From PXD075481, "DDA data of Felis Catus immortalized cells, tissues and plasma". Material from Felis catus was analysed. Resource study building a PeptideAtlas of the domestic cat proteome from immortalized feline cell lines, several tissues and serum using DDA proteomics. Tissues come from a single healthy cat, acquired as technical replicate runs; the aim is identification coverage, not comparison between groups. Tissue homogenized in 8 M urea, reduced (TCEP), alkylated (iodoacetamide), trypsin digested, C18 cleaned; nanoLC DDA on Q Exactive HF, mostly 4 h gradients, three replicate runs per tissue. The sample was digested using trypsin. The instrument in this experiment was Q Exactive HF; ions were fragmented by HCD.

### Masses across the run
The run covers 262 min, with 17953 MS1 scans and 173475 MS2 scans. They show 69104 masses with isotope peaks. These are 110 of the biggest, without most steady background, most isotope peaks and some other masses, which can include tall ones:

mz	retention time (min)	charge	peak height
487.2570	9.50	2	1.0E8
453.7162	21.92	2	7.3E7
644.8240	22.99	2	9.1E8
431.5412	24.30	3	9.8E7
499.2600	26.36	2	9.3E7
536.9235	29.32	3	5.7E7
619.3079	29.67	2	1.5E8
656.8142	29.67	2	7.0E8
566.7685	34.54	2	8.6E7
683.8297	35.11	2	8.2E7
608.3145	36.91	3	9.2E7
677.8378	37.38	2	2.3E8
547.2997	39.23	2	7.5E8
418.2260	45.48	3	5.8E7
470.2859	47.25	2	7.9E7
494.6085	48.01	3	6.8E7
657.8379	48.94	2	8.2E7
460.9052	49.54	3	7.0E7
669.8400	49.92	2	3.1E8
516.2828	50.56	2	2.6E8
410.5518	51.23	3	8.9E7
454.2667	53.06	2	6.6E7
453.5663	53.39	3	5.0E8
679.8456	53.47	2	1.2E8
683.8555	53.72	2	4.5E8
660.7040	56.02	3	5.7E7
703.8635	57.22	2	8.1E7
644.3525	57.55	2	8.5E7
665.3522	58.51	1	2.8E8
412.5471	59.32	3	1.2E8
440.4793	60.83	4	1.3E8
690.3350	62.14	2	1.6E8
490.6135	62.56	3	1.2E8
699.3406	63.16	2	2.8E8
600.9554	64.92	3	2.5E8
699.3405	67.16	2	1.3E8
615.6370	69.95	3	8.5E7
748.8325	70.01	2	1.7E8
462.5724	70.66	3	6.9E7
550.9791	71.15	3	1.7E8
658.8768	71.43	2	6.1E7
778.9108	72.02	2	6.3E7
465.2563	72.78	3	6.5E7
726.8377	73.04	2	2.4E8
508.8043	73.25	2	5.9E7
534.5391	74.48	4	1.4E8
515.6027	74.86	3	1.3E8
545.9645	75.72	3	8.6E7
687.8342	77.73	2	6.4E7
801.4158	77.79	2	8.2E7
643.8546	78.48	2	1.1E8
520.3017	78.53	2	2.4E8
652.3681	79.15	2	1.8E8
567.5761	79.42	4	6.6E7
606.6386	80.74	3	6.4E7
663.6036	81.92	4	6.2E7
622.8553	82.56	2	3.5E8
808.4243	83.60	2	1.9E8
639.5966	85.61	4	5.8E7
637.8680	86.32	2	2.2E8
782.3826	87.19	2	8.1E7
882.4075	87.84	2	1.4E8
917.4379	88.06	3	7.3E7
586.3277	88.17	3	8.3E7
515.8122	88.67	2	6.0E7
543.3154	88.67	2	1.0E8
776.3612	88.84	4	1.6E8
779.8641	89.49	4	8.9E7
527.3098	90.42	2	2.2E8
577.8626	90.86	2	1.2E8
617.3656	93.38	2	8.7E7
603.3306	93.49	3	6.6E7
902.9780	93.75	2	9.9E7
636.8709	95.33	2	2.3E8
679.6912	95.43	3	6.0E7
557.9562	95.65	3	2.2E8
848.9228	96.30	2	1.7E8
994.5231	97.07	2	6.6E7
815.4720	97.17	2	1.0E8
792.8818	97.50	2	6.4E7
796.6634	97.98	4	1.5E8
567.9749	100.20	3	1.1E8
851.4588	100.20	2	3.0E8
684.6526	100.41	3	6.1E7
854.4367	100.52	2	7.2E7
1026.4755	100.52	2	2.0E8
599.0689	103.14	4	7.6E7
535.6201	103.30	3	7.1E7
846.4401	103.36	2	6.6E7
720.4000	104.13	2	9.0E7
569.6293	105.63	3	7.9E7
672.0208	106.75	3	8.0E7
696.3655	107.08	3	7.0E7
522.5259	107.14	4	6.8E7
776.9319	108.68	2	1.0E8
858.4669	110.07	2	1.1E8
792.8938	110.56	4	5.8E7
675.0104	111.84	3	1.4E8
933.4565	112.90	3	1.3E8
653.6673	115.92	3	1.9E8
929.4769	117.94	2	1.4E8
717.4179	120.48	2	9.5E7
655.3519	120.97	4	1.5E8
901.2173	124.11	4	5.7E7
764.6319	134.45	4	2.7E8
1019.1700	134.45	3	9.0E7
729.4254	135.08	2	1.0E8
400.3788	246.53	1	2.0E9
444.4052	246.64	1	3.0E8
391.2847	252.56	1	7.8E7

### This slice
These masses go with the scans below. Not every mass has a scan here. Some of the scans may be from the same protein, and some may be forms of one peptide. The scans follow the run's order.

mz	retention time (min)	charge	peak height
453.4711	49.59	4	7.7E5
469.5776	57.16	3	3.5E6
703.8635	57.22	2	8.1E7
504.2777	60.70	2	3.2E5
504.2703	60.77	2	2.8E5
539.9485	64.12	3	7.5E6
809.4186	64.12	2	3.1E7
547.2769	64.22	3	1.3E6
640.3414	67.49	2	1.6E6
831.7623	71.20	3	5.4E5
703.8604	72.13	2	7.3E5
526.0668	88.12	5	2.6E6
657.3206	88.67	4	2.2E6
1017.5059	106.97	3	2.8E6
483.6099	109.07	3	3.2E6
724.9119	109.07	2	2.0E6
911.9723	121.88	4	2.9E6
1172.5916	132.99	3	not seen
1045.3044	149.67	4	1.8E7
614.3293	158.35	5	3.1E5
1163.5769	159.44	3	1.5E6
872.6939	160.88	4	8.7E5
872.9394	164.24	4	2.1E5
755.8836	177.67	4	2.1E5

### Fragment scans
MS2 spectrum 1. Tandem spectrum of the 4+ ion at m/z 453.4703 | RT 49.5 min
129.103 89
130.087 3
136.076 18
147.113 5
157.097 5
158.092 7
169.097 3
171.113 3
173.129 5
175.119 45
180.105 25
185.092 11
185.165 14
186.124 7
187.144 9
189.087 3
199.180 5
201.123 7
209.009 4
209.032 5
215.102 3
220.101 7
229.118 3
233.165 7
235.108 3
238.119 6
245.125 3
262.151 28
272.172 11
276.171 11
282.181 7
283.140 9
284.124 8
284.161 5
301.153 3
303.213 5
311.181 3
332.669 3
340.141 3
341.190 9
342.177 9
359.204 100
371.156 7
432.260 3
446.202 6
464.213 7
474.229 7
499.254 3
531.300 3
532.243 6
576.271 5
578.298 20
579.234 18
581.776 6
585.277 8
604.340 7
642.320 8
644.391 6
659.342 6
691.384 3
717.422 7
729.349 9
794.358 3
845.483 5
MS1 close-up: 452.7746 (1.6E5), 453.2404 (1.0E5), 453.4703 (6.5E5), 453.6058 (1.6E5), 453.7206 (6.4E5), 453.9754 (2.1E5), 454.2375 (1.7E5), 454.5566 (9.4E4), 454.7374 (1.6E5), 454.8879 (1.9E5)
Sequence: DGKYDLDFKSPADPSR
ID confidence: 0.99
From: phosphopyruvate hydratase (ENO2, A0ABI7YLD6)
Ion assignments: y3 at 359.204; y1 at 175.119; y2 at 262.151; y3 2+ at 180.105; immonium Y at 136.076; SP internal at 185.092; FK internal at 276.171; b3-H2O at 283.140; y7 at 729.349; y3-NH3 at 342.177; y3-H2O at 341.190; b3-NH3 at 284.124; b10 2+ at 585.277; y6 at 642.320; GK internal at 186.124; b4 at 464.213; DL-CO internal at 201.123; SPAD internal at 371.156; y4 at 474.229; y1-NH3 at 158.092; b4-H2O at 446.202; b10-H2O 2+ at 576.271; SP-CO internal at 157.097; y2-NH3 at 245.125; DL internal at 229.118; b3 at 301.153; PA internal at 169.097

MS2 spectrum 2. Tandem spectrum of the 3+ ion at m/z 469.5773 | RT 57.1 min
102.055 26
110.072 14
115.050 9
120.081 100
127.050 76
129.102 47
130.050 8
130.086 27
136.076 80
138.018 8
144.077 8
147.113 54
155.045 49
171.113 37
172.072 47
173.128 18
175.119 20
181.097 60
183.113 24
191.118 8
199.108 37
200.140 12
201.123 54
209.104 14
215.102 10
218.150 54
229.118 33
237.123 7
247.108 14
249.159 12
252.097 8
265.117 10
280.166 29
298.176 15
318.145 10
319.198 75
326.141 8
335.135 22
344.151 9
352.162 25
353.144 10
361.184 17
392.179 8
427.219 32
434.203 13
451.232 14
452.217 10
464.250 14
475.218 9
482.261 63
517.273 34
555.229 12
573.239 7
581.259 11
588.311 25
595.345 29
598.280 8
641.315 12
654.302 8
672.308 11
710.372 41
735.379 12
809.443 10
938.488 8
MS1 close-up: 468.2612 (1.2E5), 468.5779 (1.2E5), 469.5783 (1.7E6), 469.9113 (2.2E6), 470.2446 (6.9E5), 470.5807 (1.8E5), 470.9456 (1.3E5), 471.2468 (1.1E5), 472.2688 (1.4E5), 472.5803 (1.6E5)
Sequence: GNPTVEVDLYTAK
ID confidence: 0.99
From: phosphopyruvate hydratase (ENO2, A0ABI7YLD6)
Ion assignments: immonium Y at 136.076; y3 at 319.198; y4 at 482.261; PT-H2O internal at 181.097; y2 at 218.150; y1 at 147.113; y2-NH3 at 201.123; b2-NH3 at 155.045; b2 at 172.072; y1-H2O at 129.102; y6 at 710.372; PT-CO internal at 171.113; PT internal at 199.108; VE internal at 229.118; PTVE internal at 427.219; y5 at 595.345; y1-NH3 at 130.086; immonium E at 102.055; b4-H2O at 352.162; y5 2+ at 298.176; y4-H2O at 464.250; YT-H2O internal at 247.108; b5-H2O at 451.232; y2-H2O at 200.140; PTVEVD internal at 641.315; b6-NH3 at 581.259; VD internal at 215.102; b5-NH3 at 452.217; YT internal at 265.117; y7 at 809.443; b4-NH3 at 353.144; y8 at 938.488; a2 at 144.077; DLY internal at 392.179; b6 at 598.280; b3-NH3 at 252.097; YT-CO internal at 237.123

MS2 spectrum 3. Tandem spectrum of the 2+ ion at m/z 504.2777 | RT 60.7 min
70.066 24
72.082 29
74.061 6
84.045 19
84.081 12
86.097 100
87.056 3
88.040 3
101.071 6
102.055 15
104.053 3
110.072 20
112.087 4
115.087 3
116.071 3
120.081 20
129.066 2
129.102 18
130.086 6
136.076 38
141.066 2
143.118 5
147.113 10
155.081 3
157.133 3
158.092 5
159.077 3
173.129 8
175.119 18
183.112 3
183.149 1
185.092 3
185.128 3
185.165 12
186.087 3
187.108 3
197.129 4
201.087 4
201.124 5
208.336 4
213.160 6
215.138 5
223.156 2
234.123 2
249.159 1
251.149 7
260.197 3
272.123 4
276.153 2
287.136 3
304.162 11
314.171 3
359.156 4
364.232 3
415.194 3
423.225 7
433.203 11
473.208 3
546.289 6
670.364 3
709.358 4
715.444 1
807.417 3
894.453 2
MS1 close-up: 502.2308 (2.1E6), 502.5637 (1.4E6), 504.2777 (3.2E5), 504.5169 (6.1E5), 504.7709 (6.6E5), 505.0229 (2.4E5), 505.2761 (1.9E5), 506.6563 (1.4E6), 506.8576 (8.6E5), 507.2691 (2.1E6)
Sequence: LSAEAIFEK
ID confidence: 0.98
From: DHHA2 domain-containing protein (PRUNE1, A0ABI8A2M2)
Ion assignments: immonium L/I at 86.097; immonium F at 120.081; immonium E-H2O at 84.045; y1-H2O at 129.102; immonium E at 102.055; immonium K-NH3 at 84.081; y1 at 147.113; a2 at 173.129; y3 at 423.225; y1-NH3 at 130.086; b2 at 201.124; AEA internal at 272.123; SAEA internal at 359.156; b2-H2O at 183.112; EAI internal at 314.171; y7 at 807.417; y8 at 894.453; y2 at 276.153

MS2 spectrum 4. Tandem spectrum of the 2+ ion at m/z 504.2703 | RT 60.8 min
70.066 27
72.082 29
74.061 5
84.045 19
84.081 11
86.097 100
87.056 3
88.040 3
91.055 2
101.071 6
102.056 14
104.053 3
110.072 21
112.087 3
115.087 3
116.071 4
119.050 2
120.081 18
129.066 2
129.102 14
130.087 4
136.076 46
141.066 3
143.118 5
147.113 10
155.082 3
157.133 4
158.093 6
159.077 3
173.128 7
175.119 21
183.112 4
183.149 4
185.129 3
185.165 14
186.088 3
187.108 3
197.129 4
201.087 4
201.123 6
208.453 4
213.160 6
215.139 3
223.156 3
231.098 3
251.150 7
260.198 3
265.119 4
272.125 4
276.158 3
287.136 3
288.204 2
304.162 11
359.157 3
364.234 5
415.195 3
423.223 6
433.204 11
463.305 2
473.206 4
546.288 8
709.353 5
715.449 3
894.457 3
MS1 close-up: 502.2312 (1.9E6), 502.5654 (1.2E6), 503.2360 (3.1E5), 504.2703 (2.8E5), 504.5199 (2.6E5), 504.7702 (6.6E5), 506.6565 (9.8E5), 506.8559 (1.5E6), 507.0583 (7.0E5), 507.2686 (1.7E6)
Same precursor as scan 3 and at about the same time. Recurring here: that scan's b2, y1, y2, y3 and y8.
Sequence: LSAEAIFEK
ID confidence: 0.99
From: DHHA2 domain-containing protein (PRUNE1, A0ABI8A2M2)
Ion assignments: immonium L/I at 86.097; immonium E-H2O at 84.045; immonium F at 120.081; y1-H2O at 129.102; immonium E at 102.056; immonium K-NH3 at 84.081; y1 at 147.113; a2 at 173.128; b2 at 201.123; y3 at 423.223; y1-NH3 at 130.087; b2-H2O at 183.112; AEA internal at 272.125; SAEA internal at 359.157; y8 at 894.457; y2 at 276.158

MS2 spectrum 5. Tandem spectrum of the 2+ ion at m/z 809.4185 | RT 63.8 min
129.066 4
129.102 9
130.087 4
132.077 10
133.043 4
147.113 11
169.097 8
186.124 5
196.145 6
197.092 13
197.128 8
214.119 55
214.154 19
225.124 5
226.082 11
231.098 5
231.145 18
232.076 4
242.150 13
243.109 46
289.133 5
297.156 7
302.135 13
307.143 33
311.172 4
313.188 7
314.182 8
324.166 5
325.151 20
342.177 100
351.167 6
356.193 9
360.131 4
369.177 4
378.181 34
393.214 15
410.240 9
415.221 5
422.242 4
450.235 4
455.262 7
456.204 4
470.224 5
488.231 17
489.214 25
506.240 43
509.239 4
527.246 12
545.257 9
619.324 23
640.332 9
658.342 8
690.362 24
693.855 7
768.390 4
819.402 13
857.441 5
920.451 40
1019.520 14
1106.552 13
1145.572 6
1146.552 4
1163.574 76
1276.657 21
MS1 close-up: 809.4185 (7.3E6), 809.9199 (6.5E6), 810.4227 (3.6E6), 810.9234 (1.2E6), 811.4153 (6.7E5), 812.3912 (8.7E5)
Sequence: VNQIGSVTEAIQAC(cam)K
ID confidence: 0.99
From: phosphopyruvate hydratase (ENO2, A0ABI7YLD6)
Ion assignments: b3 at 342.177; y11 at 1163.574; b2 at 214.119; NQ internal at 243.109; y4 at 506.240; y8 at 920.451; y3 at 378.181; y2 at 307.143; y4-NH3 at 489.214; y6 at 690.362; y5 at 619.324; y12 at 1276.657; b3-NH3 at 325.151; QI-CO internal at 214.154; y4-H2O at 488.231; y9 at 1019.520; y7 at 819.402; y10 at 1106.552; TEA internal at 302.135; b2-NH3 at 197.092; QI internal at 242.150; y1 at 147.113; y1-H2O at 129.102; NQI internal at 356.193; a3 at 314.182; b4 at 455.262; AIQ internal at 313.188; y13-H2O 2+ at 693.855; y11-H2O at 1145.572; a2 at 186.124; y2-H2O at 289.133; b3-H2O at 324.166; TE internal at 231.098; TEAI internal at 415.221; y1-NH3 at 130.087; QAC(cam) internal at 360.131; AC(cam) internal at 232.076; y11-NH3 at 1146.552; immonium C(cam) at 133.043

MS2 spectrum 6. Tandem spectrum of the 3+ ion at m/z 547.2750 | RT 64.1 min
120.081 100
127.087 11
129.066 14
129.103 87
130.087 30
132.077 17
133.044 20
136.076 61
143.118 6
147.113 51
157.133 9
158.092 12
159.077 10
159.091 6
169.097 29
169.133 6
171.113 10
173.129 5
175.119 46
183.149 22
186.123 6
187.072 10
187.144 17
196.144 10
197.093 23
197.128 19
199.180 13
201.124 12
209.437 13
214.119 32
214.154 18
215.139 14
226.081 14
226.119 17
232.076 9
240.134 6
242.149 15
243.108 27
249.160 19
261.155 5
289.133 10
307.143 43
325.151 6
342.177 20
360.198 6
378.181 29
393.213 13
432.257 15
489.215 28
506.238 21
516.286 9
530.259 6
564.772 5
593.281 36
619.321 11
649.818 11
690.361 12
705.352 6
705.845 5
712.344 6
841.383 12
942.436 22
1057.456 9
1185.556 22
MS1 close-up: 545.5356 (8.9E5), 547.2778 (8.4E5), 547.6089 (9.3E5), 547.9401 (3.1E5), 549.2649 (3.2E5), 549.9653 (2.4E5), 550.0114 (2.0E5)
Relative to scan 5, this peptide measures about 21.98 Da heavier. Recurring here: scan 5's b2, b3, y1, y2, y3, y4, y5 and y6. Moved by the same mass: scan 5's y7 to 841.383, y8 to 942.436, y11 to 1185.556.
Sequence: VNQIGSVTEAIQAC(cam)K and a sodium ion in place of a proton (+21.982 Da), position not fixed by the fragments
ID confidence: 0.90
From: phosphopyruvate hydratase (ENO2, A0ABI7YLD6)
Ion assignments: y1-H2O at 129.103; y1 at 147.113; y2 at 307.143; y11 2+ at 593.281; b2 at 214.119; y1-NH3 at 130.087; y3 at 378.181; y4-NH3 at 489.215; b2-NH3 at 197.093; y11 at 1185.556; y8 at 942.436; y4 at 506.238; b3 at 342.177; immonium C(cam) at 133.044; y6 at 690.361; y7 at 841.383; y5 at 619.321; y12 2+ at 649.818; y2-H2O at 289.133; a2 at 186.123; b3-NH3 at 325.151; y10 2+ at 564.772

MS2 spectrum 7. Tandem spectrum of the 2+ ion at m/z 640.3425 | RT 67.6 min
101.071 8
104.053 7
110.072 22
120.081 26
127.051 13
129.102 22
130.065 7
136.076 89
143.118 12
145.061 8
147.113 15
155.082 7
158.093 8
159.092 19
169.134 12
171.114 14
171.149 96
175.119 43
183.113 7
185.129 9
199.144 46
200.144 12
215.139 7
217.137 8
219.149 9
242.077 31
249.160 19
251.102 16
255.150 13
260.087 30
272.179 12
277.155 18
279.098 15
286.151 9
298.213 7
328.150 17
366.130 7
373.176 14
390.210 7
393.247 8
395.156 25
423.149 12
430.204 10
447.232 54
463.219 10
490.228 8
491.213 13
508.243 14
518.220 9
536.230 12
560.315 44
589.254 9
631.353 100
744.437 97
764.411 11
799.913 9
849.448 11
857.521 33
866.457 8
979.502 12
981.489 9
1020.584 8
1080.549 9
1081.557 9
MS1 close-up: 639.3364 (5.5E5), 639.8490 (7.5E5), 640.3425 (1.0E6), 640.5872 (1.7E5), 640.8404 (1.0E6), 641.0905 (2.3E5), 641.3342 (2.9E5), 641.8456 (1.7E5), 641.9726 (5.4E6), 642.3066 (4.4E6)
Sequence: GSDYLIALGSQR
ID confidence: 0.99
From: Pyridoxal kinase (PDXK, A0ABI7XNQ4)
Ion assignments: y6 at 631.353; y7 at 744.437; immonium Y at 136.076; y4 at 447.232; y5 at 560.315; y1 at 175.119; y8 at 857.521; b3-H2O at 242.077; b3 at 260.087; a4 at 395.156; YL-CO internal at 249.160; YL internal at 277.155; DY-CO internal at 251.102; DY internal at 279.098; LG internal at 171.114; a5 at 508.243; b2-H2O at 127.051; b4 at 423.149; LG-CO internal at 143.118; b5 at 536.230; y4-NH3 at 430.204; IA internal at 185.129; y2-NH3 at 286.151; b5-H2O at 518.220; immonium Q at 101.071; y1-NH3 at 158.093; y9 at 1020.584; b2 at 145.061; y3 at 390.210; SDY internal at 366.130; LIA internal at 298.213

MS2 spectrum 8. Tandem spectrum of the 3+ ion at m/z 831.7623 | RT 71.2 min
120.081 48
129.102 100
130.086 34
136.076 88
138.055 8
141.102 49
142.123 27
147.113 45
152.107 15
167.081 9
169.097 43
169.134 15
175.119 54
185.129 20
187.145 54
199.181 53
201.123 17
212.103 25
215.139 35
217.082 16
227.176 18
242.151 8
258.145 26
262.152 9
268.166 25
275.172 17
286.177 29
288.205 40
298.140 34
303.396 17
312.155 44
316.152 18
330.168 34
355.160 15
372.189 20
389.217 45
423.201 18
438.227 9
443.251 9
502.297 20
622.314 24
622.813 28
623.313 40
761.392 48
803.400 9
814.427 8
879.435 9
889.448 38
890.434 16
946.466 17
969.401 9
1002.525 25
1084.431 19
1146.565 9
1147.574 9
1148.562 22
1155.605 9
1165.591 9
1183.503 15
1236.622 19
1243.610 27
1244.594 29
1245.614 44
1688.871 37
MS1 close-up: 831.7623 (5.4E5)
Sequence: LTPAPSTHPNLQAYLQGNTQVSR
ID confidence: 0.85
Next best: other (prob. 0.15)
From: DHHA2 domain-containing protein (PRUNE1, A0ABI8A2M2)
Ion assignments: immonium Y at 136.076; y1 at 175.119; a2 at 187.145; y7 at 761.392; y8 at 889.448; y15 at 1688.871; b2 at 215.139; y9 at 1002.525; y10-NH3 at 1148.562; y7-H2O 2+ at 372.189; y11 at 1236.622; PSTH internal at 423.201; y10-H2O at 1147.574; y2 at 262.152; y10 at 1165.591

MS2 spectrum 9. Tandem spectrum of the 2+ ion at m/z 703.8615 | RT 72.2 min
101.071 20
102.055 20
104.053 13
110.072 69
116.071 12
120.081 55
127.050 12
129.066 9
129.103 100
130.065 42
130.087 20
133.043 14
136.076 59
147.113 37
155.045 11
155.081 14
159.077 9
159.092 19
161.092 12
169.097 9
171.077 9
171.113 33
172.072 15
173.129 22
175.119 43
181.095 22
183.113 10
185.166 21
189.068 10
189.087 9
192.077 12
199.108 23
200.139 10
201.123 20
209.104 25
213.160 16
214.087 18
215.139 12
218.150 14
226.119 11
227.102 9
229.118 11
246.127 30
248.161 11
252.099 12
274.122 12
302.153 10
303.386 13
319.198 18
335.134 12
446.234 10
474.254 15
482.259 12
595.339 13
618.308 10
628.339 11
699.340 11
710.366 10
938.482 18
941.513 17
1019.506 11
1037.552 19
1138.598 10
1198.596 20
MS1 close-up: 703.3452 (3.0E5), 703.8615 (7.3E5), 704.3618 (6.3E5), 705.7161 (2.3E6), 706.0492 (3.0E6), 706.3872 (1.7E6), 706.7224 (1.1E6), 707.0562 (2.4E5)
The same neutral mass as scan 2, at another charge, but 15 min later. Shared peaks include that scan's b2, y1, y2, y3, y4, y5, y6 and y8.
Sequence: GNPTVEVDLYTAK
ID confidence: 0.99
From: phosphopyruvate hydratase (ENO2, A0ABI7YLD6)
Ion assignments: y1-H2O at 129.103; immonium Y at 136.076; y1 at 147.113; y2-NH3 at 201.123; immonium E at 102.055; y1-NH3 at 130.087; y9 at 1037.552; y8 at 938.482; y3 at 319.198; b2 at 172.072; y2 at 218.150; y5 at 595.339; b3-NH3 at 252.099; y4 at 482.259; b2-NH3 at 155.045; y10 at 1138.598; y2-H2O at 200.139; y6 at 710.366

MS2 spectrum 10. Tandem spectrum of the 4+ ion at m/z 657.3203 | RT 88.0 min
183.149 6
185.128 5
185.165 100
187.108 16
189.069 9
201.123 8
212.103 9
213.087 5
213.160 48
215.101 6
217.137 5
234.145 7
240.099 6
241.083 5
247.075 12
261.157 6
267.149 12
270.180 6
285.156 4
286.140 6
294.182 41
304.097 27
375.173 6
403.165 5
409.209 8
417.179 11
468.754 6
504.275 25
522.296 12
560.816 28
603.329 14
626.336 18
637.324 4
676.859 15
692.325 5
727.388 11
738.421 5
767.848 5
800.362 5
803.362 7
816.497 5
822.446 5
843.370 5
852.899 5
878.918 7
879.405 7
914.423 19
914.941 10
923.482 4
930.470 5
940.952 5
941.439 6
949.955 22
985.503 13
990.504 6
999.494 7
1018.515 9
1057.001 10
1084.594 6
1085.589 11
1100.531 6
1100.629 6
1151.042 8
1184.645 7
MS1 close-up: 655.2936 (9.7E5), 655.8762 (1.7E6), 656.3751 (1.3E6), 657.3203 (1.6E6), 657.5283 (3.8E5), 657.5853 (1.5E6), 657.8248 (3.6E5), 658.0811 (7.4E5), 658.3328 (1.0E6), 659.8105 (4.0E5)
Sequence: IVIGMDVAASEFHRDGKYDLDFK
ID confidence: 0.90
From: phosphopyruvate hydratase (ENO2, A0ABI7YLD6)
Ion assignments: a2 at 185.165; b2 at 213.160; y2 at 294.182; GMD internal at 304.097; y4-H2O at 504.275; y16 2+ at 949.955; y15 2+ at 914.423; y8 at 985.503; MD internal at 247.075; y4 at 522.296; IGMD internal at 417.179; y18 2+ at 1057.001; GM internal at 189.069; y20 2+ at 1151.042; y3 at 409.209; y17 2+ at 999.494; y14 2+ at 878.918; y16-NH3 2+ at 941.439; y17-H2O 2+ at 990.504; VIG internal at 270.180; DVA internal at 286.140; y9 at 1100.531; GMDV internal at 403.165; y16-H2O 2+ at 940.952; y5 at 637.324

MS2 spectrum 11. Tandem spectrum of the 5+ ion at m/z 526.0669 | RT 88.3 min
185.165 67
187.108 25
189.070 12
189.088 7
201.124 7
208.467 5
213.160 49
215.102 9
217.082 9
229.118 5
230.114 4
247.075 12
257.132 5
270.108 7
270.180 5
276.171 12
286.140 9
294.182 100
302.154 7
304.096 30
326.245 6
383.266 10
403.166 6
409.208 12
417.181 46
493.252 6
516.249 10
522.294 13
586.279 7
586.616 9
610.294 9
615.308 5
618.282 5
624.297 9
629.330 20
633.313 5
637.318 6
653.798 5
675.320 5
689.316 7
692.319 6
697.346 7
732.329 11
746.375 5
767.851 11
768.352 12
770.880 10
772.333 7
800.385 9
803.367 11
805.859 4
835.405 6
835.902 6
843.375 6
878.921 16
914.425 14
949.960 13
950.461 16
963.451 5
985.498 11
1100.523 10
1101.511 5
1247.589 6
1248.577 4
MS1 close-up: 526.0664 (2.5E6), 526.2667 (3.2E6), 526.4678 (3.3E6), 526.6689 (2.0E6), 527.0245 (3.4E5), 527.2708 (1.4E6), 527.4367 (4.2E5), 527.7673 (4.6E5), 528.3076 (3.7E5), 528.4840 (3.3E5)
The same neutral mass as scan 10, at another charge and at about the same time. Shared peaks include that scan's y3, y4, y5, y8, y9, y14 2+, y15 2+ and y16 2+.
Sequence: IVIGMDVAASEFHRDGKYDLDFK
ID confidence: 0.99
From: phosphopyruvate hydratase (ENO2, A0ABI7YLD6)
Ion assignments: y2 at 294.182; a2 at 185.165; b2 at 213.160; IGMD internal at 417.181; GMD internal at 304.096; DV-CO internal at 187.108; b6 at 629.330; y16 2+ isotope at 950.461; y14 2+ at 878.921; y15 2+ at 914.425; y4 at 522.294; y16 2+ at 949.960; y2-H2O at 276.171; y3 at 409.208; MD internal at 247.075; GM internal at 189.070; y8 at 985.498; y12 2+ at 770.880; y9 at 1100.523; b4 at 383.266; y6 at 800.385; SE internal at 217.082; DV internal at 215.102; DVA internal at 286.140; y14 3+ isotope at 586.616; DL-CO internal at 201.124; y11 2+ at 697.346; IGM internal at 302.154; y14 3+ at 586.279; SE-CO internal at 189.088; y5 at 637.318; y13 2+ isotope at 835.902; y8 2+ at 493.252; b3 at 326.245; y13 2+ at 835.405; GMDV internal at 403.166; DL internal at 229.118; VIG internal at 270.180; y22-NH3 2+ at 1248.577; AAS internal at 230.114

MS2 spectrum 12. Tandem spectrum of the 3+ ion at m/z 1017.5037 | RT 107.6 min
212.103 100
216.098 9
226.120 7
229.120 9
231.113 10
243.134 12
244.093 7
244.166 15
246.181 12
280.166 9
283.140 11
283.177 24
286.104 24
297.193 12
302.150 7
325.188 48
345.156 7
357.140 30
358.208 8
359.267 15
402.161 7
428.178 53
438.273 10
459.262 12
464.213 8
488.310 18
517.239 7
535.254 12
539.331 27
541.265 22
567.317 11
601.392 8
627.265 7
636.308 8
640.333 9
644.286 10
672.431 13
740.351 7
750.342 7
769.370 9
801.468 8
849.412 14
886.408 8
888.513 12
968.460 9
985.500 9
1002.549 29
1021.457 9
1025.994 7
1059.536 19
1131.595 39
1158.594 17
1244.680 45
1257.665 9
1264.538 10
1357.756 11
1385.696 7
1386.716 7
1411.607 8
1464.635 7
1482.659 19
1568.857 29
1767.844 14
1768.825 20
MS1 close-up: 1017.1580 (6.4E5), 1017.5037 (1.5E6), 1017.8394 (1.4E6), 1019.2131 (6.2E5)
Sequence: YGKDATNVGDEGGFAPNILENSEALELVK
ID confidence: 0.99
From: phosphopyruvate hydratase (ENO2, A0ABI7YLD6)
Ion assignments: PNI internal at 325.188; y11 at 1244.680; y10 at 1131.595; y14 at 1568.857; y9 at 1002.549; b15 at 1482.659; y4 at 488.310; y3 at 359.267; b8 at 849.412; y6 at 672.431; y8 at 888.513; y2 at 246.181; b5 at 535.254; PNILE internal at 567.317; y12 at 1357.756; APN internal at 283.140; PNIL internal at 438.273; b13 at 1264.538; b10 at 1021.457; y5 at 601.392; b4 at 464.213; b6 at 636.308; y7 at 801.468; b14 at 1411.607; b7 at 750.342; DATN internal at 402.161; b5-H2O at 517.239; b15-H2O at 1464.635; EGG internal at 244.093

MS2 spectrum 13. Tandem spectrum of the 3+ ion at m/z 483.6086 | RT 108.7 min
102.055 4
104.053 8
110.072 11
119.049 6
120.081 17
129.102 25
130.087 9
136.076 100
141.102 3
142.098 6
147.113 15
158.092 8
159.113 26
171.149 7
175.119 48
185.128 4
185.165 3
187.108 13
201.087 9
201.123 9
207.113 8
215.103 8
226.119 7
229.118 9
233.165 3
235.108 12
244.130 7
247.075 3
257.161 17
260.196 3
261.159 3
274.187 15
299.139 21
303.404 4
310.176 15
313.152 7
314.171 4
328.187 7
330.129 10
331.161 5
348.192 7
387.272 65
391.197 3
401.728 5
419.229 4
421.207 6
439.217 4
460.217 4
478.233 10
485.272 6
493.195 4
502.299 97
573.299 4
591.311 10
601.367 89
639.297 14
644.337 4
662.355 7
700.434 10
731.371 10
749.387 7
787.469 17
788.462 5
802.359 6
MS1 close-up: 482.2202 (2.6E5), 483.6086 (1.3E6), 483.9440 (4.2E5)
Sequence: DKSFLASVVDIVR
ID confidence: 0.99
From: Pyridoxal kinase (PDXK, A0ABI7XNQ4)
Ion assignments: y4 at 502.299; y5 at 601.367; y3 at 387.272; y1 at 175.119; SV-CO internal at 159.113; y7 at 787.469; immonium F at 120.081; y2-NH3 at 257.161; y2 at 274.187; SV internal at 187.108; SF internal at 235.108; b7-H2O at 731.371; b4 at 478.233; y6 at 700.434; b5 at 591.311; DI internal at 229.118; DI-CO internal at 201.123; y1-NH3 at 158.092; VD internal at 215.103; SF-CO internal at 207.113; b6 at 662.355; SFL internal at 348.192; b7 at 749.387; b2-H2O at 226.119; b2 at 244.130; b3-H2O at 313.152; VDI internal at 328.187; y4-NH3 at 485.272; b3 at 331.161; b6-H2O at 644.337; b4-H2O at 460.217; LA internal at 185.128; b5-H2O at 573.299; VVD internal at 314.171; SFLA internal at 419.229; FL internal at 261.159; FL-CO internal at 233.165

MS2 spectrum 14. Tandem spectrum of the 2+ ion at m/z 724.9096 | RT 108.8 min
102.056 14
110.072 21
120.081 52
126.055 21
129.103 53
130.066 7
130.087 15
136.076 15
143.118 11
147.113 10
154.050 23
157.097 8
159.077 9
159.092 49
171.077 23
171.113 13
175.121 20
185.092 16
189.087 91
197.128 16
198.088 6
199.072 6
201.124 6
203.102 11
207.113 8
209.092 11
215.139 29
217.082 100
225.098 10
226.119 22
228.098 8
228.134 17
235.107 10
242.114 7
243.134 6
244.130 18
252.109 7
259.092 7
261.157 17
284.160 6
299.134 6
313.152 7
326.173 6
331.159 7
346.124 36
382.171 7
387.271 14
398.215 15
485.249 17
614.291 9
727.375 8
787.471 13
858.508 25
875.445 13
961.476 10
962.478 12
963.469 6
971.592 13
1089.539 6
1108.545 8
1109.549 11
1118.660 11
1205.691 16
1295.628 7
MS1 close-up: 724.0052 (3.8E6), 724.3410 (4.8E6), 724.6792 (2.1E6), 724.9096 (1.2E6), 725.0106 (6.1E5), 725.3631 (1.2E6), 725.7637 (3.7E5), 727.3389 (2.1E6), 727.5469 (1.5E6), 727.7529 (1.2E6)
Same neutral mass as scan 13, in a different charge state and at about the same time. The peaks in common include scan 13's b2, b3, y1, y3 and y7.
Sequence: DKSFLASVVDIVR
ID confidence: 0.99
From: Pyridoxal kinase (PDXK, A0ABI7XNQ4)
Ion assignments: immonium F at 120.081; y8 at 858.508; b2-H2O at 226.119; y1 at 175.121; b2 at 244.130; y11 at 1205.691; y3 at 387.271; y9 at 971.592; y7 at 787.471; y10 at 1118.660; b3-H2O at 313.152; b3 at 331.159
Probable second peptide in the scan: SEEITTGSAWFSFLESHNK (3+), giving y1 at 147.113; b2 at 217.082; y2 at 261.157; b3 at 346.124; y3 at 398.215; y4 at 485.249; y5 at 614.291; y6 at 727.375; y8 at 961.476; y9 at 1108.545

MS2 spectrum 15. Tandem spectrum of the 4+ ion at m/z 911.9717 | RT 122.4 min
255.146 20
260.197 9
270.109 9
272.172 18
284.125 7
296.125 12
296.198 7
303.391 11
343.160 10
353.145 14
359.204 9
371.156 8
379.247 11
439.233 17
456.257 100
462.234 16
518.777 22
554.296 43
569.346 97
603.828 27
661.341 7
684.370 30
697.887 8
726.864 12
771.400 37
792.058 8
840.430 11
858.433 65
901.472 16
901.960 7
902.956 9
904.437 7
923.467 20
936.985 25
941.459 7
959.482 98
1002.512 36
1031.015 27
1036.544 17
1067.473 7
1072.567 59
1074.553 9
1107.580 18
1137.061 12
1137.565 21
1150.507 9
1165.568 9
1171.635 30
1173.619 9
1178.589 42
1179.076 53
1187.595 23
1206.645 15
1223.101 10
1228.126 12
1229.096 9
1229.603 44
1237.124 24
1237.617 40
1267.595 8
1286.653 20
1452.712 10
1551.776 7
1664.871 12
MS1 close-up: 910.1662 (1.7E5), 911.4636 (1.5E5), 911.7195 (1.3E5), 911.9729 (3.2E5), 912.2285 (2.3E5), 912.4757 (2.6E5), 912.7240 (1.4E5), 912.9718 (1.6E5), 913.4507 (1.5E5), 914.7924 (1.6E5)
Sequence: KIHSQEEALAVMDVLHAMGPDTVVITSSDLPSPR selected as M+1
ID confidence: 0.99
From: Pyridoxal kinase (PDXK, A0ABI7XNQ4)
Ion assignments: y4 at 456.257; y9 at 959.482; y5 at 569.346; y8 at 858.433; y10 at 1072.567; b22-NH3 2+ at 1179.076; b10 2+ at 554.296; b22-H2O 2+ at 1178.589; b23 2+ isotope at 1237.617; y7 at 771.400; b18 2+ at 1002.512; y6 at 684.370; y11 at 1171.635; b19 2+ at 1031.015; b11 2+ at 603.828; b17 2+ at 936.985; b23 2+ at 1237.124; b22 2+ at 1187.595; b9 2+ at 518.777; b21 2+ isotope at 1137.565; y2-NH3 at 255.146; b24 2+ at 1286.653; b8 at 923.467; b10 at 1107.580; y2 at 272.172; y4-NH3 at 439.233; b9 at 1036.544; b8 2+ at 462.234; b16 2+ at 901.472; b11 at 1206.645; b21 2+ at 1137.061; b13 2+ at 726.864; b15 at 1664.871; b23-H2O 2+ at 1228.126; b3 at 379.247; y8-H2O at 840.430; b13 at 1452.712; GPD internal at 270.109; y3 at 359.204; GPDT internal at 371.156; b22 3+ at 792.058; b14 at 1551.776

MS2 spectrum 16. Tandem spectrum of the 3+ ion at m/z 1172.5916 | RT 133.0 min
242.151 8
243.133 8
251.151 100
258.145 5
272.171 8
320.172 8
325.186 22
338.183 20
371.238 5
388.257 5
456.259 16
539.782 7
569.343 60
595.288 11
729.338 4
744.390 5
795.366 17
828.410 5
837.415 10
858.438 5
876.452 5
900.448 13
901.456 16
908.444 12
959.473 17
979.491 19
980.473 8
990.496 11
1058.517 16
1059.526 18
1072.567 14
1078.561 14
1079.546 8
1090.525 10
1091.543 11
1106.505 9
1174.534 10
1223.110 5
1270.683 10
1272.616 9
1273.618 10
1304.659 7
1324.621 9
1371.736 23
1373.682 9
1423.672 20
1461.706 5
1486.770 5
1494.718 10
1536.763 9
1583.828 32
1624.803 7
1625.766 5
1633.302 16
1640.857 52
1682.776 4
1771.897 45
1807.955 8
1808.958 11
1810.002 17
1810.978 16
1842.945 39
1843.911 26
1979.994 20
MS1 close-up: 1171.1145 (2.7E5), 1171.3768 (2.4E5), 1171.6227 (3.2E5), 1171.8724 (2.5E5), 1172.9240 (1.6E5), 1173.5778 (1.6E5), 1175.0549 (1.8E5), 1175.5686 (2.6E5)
Sequence: IHSQEEALAVMDVLHAMGPDTVVITSSDLPSPR
ID confidence: 0.99
From: Pyridoxal kinase (PDXK, A0ABI7XNQ4)
Ion assignments: b2 at 251.151; y5 at 569.343; y16 at 1640.857; y17 at 1771.897; y18 at 1842.945; y15 at 1583.828; y13 at 1371.736; y19 at 1979.994; b3 at 338.183; b13 at 1423.672; b9 at 979.491; b7 at 795.366; y9 at 959.473; y31 2+ at 1633.302; y4 at 456.259; y10 at 1072.567; b10 at 1078.561; b8 at 908.444; b5 at 595.288; y19 2+ at 990.496; b15 2+ at 837.415; y12 at 1270.683; b14 at 1536.763; b12 at 1324.621; b3-H2O at 320.172; y2 at 272.171; b10 2+ at 539.782; y25 2+ at 1304.659; y31-NH3 2+ at 1624.803; b15-H2O 2+ at 828.410; y14 at 1486.770; y8 at 858.438

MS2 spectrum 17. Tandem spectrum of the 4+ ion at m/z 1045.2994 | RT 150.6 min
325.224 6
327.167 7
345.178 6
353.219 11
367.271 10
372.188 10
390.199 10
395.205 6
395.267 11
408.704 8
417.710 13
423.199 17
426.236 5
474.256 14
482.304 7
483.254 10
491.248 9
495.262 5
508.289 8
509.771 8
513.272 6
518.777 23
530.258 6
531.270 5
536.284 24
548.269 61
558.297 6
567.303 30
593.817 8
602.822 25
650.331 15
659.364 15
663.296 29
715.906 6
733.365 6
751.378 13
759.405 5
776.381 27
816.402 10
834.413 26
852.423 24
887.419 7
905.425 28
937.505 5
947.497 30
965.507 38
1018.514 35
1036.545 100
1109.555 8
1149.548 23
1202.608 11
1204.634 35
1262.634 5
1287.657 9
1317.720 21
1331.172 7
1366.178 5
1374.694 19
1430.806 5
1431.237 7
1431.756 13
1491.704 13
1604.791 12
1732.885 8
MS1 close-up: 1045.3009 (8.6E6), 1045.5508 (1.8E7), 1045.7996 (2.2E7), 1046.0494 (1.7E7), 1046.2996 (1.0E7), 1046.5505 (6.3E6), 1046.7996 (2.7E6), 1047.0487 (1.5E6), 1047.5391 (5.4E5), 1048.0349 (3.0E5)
Sequence: AVDHINTTIAPALISSGLSVVEQEKLDNLMLELDGTENK
ID confidence: 0.99
From: phosphopyruvate hydratase (ENO2, A0ABI7YLD6)
Ion assignments: b10 at 1036.545; y5 at 548.269; b9 at 965.507; y9 at 1018.514; b12 at 1204.634; b11 2+ at 567.303; b9-H2O at 947.497; y6 at 663.296; y8 at 905.425; y7 at 776.381; b8-H2O at 834.413; b12 2+ at 602.822; b5 at 536.284; b8 at 852.423; y10 at 1149.548; b10 2+ at 518.777; b13 at 1317.720; y25 2+ at 1374.694; b4 at 423.199; b13 2+ at 659.364; b6 at 650.331; b9-H2O 2+ at 474.256; y13 at 1491.704; b8-H2O 2+ at 417.710; b7 at 751.378; y14 at 1604.791; IAPA internal at 353.219; y21 2+ at 1202.608; PALI internal at 395.267; b9 2+ at 483.254; y3 at 390.199; y3-H2O at 372.188; y23 2+ at 1287.657; y4 at 491.248; a5 at 508.289; y19 2+ at 1109.555; b10-H2O 2+ at 509.771; y15 at 1732.885; b12-H2O 2+ at 593.817; y26 2+ at 1431.237; y24 2+ at 1331.172; y8-H2O at 887.419; y5-H2O at 530.258; a4 at 395.205; ISSG internal at 345.178; b7-H2O at 733.365; b11-H2O 2+ at 558.297; b14 2+ at 715.906; y11 at 1262.634; b14 at 1430.806; y25-NH3 2+ at 1366.178

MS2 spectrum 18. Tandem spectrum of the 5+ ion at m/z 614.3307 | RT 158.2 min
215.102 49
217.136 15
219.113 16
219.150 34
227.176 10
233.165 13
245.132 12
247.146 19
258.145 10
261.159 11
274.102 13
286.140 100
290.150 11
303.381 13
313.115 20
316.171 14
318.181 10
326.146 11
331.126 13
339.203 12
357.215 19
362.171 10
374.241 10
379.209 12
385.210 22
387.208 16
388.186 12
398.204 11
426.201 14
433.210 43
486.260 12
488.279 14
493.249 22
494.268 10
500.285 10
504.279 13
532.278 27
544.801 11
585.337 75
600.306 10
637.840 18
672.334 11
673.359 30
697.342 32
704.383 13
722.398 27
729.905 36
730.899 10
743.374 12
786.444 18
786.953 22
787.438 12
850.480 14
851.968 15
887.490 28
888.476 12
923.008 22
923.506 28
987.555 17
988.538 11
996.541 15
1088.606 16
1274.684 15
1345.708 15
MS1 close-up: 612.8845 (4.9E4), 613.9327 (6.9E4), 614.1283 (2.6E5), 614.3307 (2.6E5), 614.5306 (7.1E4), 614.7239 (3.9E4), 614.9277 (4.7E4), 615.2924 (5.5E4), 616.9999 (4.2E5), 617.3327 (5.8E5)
Sequence: VDAVFVGTGDLFAAMLLAWTHKHPNNLK selected as M+2
ID confidence: 0.99
From: Pyridoxal kinase (PDXK, A0ABI7XNQ4)
Ion assignments: b3 at 286.140; y5 at 585.337; b2 at 215.102; DAVF internal at 433.210; y12 2+ at 729.905; VF-CO internal at 219.150; y11 2+ at 673.359; y16 2+ isotope at 923.506; y15 2+ at 887.490; y6 at 722.398; b5 at 532.278; y13 2+ isotope at 786.953; b4 at 385.210; y16 2+ at 923.008; VF internal at 247.146; y3-NH3 at 357.215; y13 2+ at 786.444; y10 2+ at 637.840; y8 at 987.555; y9 at 1088.606; FA internal at 219.113; AAML internal at 387.208; y11 at 1345.708; y17 2+ at 996.541; y10 at 1274.684; ML-CO internal at 217.136; y14 2+ at 851.968; y4 at 488.279; y7 at 850.480; AML internal at 316.171; LF-CO internal at 233.165; GTGD internal at 331.126; TGD internal at 274.102; ML internal at 245.132; y9 2+ at 544.801; LF internal at 261.159; FAA internal at 290.150; PNN internal at 326.146; AVF internal at 318.181; LL internal at 227.176; a3 at 258.145; y3 at 374.241; y8 2+ at 494.268

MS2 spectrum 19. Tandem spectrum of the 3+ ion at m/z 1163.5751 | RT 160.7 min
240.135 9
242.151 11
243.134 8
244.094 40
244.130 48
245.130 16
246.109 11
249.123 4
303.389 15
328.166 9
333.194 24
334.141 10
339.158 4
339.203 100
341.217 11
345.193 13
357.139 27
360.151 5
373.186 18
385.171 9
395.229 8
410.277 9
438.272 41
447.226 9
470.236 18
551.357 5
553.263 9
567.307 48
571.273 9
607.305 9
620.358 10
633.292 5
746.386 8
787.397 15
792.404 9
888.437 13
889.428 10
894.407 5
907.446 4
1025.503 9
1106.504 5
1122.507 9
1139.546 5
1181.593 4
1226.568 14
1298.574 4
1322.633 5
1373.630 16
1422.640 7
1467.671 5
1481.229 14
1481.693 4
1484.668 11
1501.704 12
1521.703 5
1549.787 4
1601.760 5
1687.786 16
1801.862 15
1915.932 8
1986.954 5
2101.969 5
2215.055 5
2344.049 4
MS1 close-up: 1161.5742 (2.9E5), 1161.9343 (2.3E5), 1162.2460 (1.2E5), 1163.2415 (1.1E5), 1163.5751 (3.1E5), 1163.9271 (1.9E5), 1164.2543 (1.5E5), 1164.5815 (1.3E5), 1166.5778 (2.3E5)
Sequence: AATFPLQVLGFEIDALN(deam)SVQFSNHTGYPHWK
ID confidence: 0.60
Next best: AATFPLQ(deam)VLGFEIDALNSVQFSNHTGYPHWK (prob. 0.10); other (prob. 0.30)
Positional isomers that this scan does not fully resolve.
From: Pyridoxal kinase (PDXK, A0ABI7XNQ4), if the peptide is right
Ion assignments, taking the likeliest candidate: PLQ internal at 339.203; b3 at 244.130; y4 at 567.307; PLQV internal at 438.272; y2 at 333.194; b5-H2O at 470.236; b4-H2O at 373.186; y14 at 1687.786; y11 at 1373.630; y6 at 787.397; y10 at 1226.568; y7 at 888.437; y12 at 1501.704; y12-NH3 at 1484.668; LQV internal at 341.217; GFE internal at 334.141; y8 at 1025.503; y9-NH3 at 1122.507; LGFE internal at 447.226; y16 at 1915.932; y9 at 1139.546; y18 at 2101.969; y17 at 1986.954; y19 at 2215.055; PLQVL internal at 551.357; y23-NH3 2+ at 1322.633; y27 2+ at 1549.787

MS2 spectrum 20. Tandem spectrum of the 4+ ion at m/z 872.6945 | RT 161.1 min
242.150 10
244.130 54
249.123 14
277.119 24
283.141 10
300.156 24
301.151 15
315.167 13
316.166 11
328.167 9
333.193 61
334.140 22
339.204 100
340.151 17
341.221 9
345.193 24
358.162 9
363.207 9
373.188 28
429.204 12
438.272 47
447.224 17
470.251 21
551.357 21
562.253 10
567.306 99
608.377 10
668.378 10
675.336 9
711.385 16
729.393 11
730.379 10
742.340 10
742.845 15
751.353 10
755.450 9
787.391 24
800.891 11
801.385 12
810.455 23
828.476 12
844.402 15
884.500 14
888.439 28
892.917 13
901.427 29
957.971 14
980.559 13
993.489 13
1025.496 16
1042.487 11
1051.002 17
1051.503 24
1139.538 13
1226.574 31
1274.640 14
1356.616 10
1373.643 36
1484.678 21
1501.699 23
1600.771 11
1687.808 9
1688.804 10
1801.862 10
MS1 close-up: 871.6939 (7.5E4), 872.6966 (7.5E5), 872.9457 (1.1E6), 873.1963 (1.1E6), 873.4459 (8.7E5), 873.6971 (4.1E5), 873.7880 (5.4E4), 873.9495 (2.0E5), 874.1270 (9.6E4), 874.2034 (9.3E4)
Sequence: AATFPLQVLGFEIDALNSVQFSNHTGYPHWK
ID confidence: 0.99
From: Pyridoxal kinase (PDXK, A0ABI7XNQ4)
Ion assignments: PLQ internal at 339.204; y4 at 567.306; y2 at 333.193; b3 at 244.130; PLQV internal at 438.272; y11 at 1373.643; y10 at 1226.574; y15 2+ at 901.427; b4-H2O at 373.188; y7 at 888.439; y6 at 787.391; IDA internal at 300.156; y18 2+ isotope at 1051.503; FE internal at 277.119; b8-H2O at 810.455; y12 at 1501.699; GFE internal at 334.140; PLQVL internal at 551.357; y12-NH3 at 1484.678; y3 at 470.251; LGFE internal at 447.224; EID-H2O internal at 340.151; y18 2+ at 1051.002; y8 at 1025.496; b7-H2O at 711.385; NSV internal at 301.151; y12-NH3 2+ at 742.845; y14 2+ at 844.402; TF internal at 249.123; y16 2+ at 957.971; b10-H2O at 980.559; y15-NH3 2+ at 892.917; y9 at 1139.538; y17 2+ at 993.489; LNS internal at 315.167; y13 2+ isotope at 801.385; y18-NH3 2+ at 1042.487; b7 at 729.393; y13 2+ at 800.891; y13 at 1600.771; y2-NH3 at 316.166; y14 isotope at 1688.804; PLQVLG internal at 608.377; y5 at 730.379; y12-H2O 2+ at 742.340; LQ internal at 242.150; y11-NH3 at 1356.616; y15 at 1801.862; NSV-H2O internal at 283.141; y12 2+ at 751.353; EID internal at 358.162; LQV internal at 341.221; y14 at 1687.808

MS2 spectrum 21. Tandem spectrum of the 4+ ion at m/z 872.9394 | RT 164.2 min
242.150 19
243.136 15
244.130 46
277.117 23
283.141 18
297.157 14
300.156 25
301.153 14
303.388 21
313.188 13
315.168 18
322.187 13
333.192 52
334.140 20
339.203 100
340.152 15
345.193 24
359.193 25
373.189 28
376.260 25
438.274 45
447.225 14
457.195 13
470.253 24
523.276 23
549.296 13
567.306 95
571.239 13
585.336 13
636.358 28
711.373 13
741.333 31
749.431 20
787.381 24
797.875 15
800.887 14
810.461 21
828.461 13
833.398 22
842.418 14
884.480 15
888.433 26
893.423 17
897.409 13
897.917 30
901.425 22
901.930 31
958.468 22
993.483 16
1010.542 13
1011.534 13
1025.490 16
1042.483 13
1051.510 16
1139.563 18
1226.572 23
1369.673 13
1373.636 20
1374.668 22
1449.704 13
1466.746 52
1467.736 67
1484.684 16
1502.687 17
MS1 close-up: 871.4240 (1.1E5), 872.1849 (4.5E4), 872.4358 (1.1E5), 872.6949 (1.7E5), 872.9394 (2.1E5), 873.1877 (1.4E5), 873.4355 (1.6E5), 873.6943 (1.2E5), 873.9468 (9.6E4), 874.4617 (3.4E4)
Sequence: AATFPLQVLGFEIDALNSVQFSNHTGYPHWK selected as M+1
ID confidence: 0.75
Next best: other (prob. 0.25)
From: Pyridoxal kinase (PDXK, A0ABI7XNQ4), if the peptide is right
Ion assignments: PLQ internal at 339.203; y4 at 567.306; y2 at 333.192; b3 at 244.130; PLQV internal at 438.274; y15 2+ isotope at 901.930; b4-H2O at 373.189; y7 at 888.433; IDA internal at 300.156; y3 at 470.253; y6 at 787.381; y10 at 1226.572; y15 2+ at 901.425; b8-H2O at 810.461; GFE internal at 334.140; y11 at 1373.636; LNS internal at 315.168; y30 3+ at 1139.563; NSV-H2O internal at 283.141; y17 2+ at 993.483; y12-NH3 at 1484.684; y8 at 1025.490; NSV internal at 301.153; y13 2+ at 800.887; LGFE internal at 447.225; LNS-H2O internal at 297.157; b7-H2O at 711.373; b8 at 828.461; y18-NH3 2+ at 1042.483; y4-H2O at 549.296

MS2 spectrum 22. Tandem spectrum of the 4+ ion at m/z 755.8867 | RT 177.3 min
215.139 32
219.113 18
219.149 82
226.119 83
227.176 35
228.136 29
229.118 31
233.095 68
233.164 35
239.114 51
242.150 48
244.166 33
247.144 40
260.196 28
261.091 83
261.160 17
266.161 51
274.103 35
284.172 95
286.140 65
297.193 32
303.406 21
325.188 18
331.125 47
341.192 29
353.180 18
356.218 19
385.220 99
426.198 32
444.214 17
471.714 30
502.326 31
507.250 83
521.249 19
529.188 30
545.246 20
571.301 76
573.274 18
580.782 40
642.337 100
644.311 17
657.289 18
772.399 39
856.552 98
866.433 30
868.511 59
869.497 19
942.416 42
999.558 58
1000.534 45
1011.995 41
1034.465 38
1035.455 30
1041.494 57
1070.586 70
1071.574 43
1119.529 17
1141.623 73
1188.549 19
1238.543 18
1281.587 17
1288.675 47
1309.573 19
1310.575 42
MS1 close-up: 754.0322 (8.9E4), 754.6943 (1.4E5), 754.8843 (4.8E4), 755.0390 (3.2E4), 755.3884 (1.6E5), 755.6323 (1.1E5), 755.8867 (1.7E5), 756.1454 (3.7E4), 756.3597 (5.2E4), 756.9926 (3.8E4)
Sequence: MEMHKVDAVFVGTGDLFAAMLLAWTHK selected as M+2
ID confidence: 0.99
From: Pyridoxal kinase (PDXK, A0ABI7XNQ4)
Ion assignments: y5 at 642.337; y3 at 385.220; y2 at 284.172; b2 at 261.091; VF-CO internal at 219.149; y4 at 571.301; y10 at 1141.623; y9 at 1070.586; a2 at 233.095; VDA internal at 286.140; y7 at 868.511; y8 at 999.558; b9 at 1041.494; TH internal at 239.114; y2-H2O at 266.161; y11 at 1288.675; GTGD internal at 331.125; b8 at 942.416; VF internal at 247.144; TGD internal at 274.103; LF-CO internal at 233.164; LL internal at 227.176; DL internal at 229.118; y16 2+ at 866.433; b4 at 529.188; b8 2+ at 471.714; b10 at 1188.549; b9 2+ at 521.249; FA internal at 219.113; b5 at 657.289; LF internal at 261.160; b11 2+ at 644.311

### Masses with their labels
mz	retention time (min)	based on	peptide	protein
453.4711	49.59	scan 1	DGKYDLDFKSPADPSR	ENO2
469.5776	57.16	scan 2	GNPTVEVDLYTAK	ENO2
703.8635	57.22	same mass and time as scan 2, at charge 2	GNPTVEVDLYTAK	ENO2
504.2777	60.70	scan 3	LSAEAIFEK	PRUNE1
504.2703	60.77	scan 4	LSAEAIFEK	PRUNE1
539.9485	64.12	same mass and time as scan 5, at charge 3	VNQIGSVTEAIQAC(cam)K	ENO2
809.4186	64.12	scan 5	VNQIGSVTEAIQAC(cam)K	ENO2
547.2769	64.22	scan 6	VNQIGSVTEAIQAC(cam)K with a sodium ion in place of a proton (+21.982 Da); the site is not settled	ENO2
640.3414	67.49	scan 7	GSDYLIALGSQR	PDXK
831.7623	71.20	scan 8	LTPAPSTHPNLQAYLQGNTQVSR	PRUNE1
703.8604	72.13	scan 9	GNPTVEVDLYTAK	ENO2
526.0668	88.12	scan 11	IVIGMDVAASEFHRDGKYDLDFK	ENO2
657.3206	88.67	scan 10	IVIGMDVAASEFHRDGKYDLDFK	ENO2
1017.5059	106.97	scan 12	YGKDATNVGDEGGFAPNILENSEALELVK	ENO2
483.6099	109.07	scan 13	DKSFLASVVDIVR	PDXK
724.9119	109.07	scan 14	DKSFLASVVDIVR	PDXK
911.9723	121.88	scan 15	KIHSQEEALAVMDVLHAMGPDTVVITSSDLPSPR selected as M+1	PDXK
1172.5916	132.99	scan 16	IHSQEEALAVMDVLHAMGPDTVVITSSDLPSPR	PDXK
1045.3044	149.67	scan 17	AVDHINTTIAPALISSGLSVVEQEKLDNLMLELDGTENK	ENO2
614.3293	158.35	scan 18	VDAVFVGTGDLFAAMLLAWTHKHPNNLK selected as M+2	PDXK
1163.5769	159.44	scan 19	AATFPLQVLGFEIDALN(deam)SVQFSNHTGYPHWK (uncertain)	PDXK, if the peptide is right
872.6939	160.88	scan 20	AATFPLQVLGFEIDALNSVQFSNHTGYPHWK	PDXK
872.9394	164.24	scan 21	AATFPLQVLGFEIDALNSVQFSNHTGYPHWK selected as M+1 (uncertain)	PDXK, if the peptide is right
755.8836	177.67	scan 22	MEMHKVDAVFVGTGDLFAAMLLAWTHK selected as M+2	PDXK

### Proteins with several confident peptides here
- Scans 1, 2, 5, 6, 9, 10, 11, 12 and 17: 6 peptides of phosphopyruvate hydratase (ENO2, A0ABI7YLD6). These scans cover residues 49-61, 98-136, 233-261, 273-302 and 377-391 of its 467 residues.
- Scans 3, 4 and 8: 2 peptides of DHHA2 domain-containing protein (PRUNE1, A0ABI8A2M2). These scans cover residues 331-353 and 433-441 of its 458 residues.
- Scans 7, 13, 14, 15, 16, 18, 20 and 22: 7 peptides of Pyridoxal kinase (PDXK, A0ABI7XNQ4). These scans cover residues 23-53, 87-99, 161-206 and 221-253 of its 312 residues. Scans 19 and 21 may belong here too.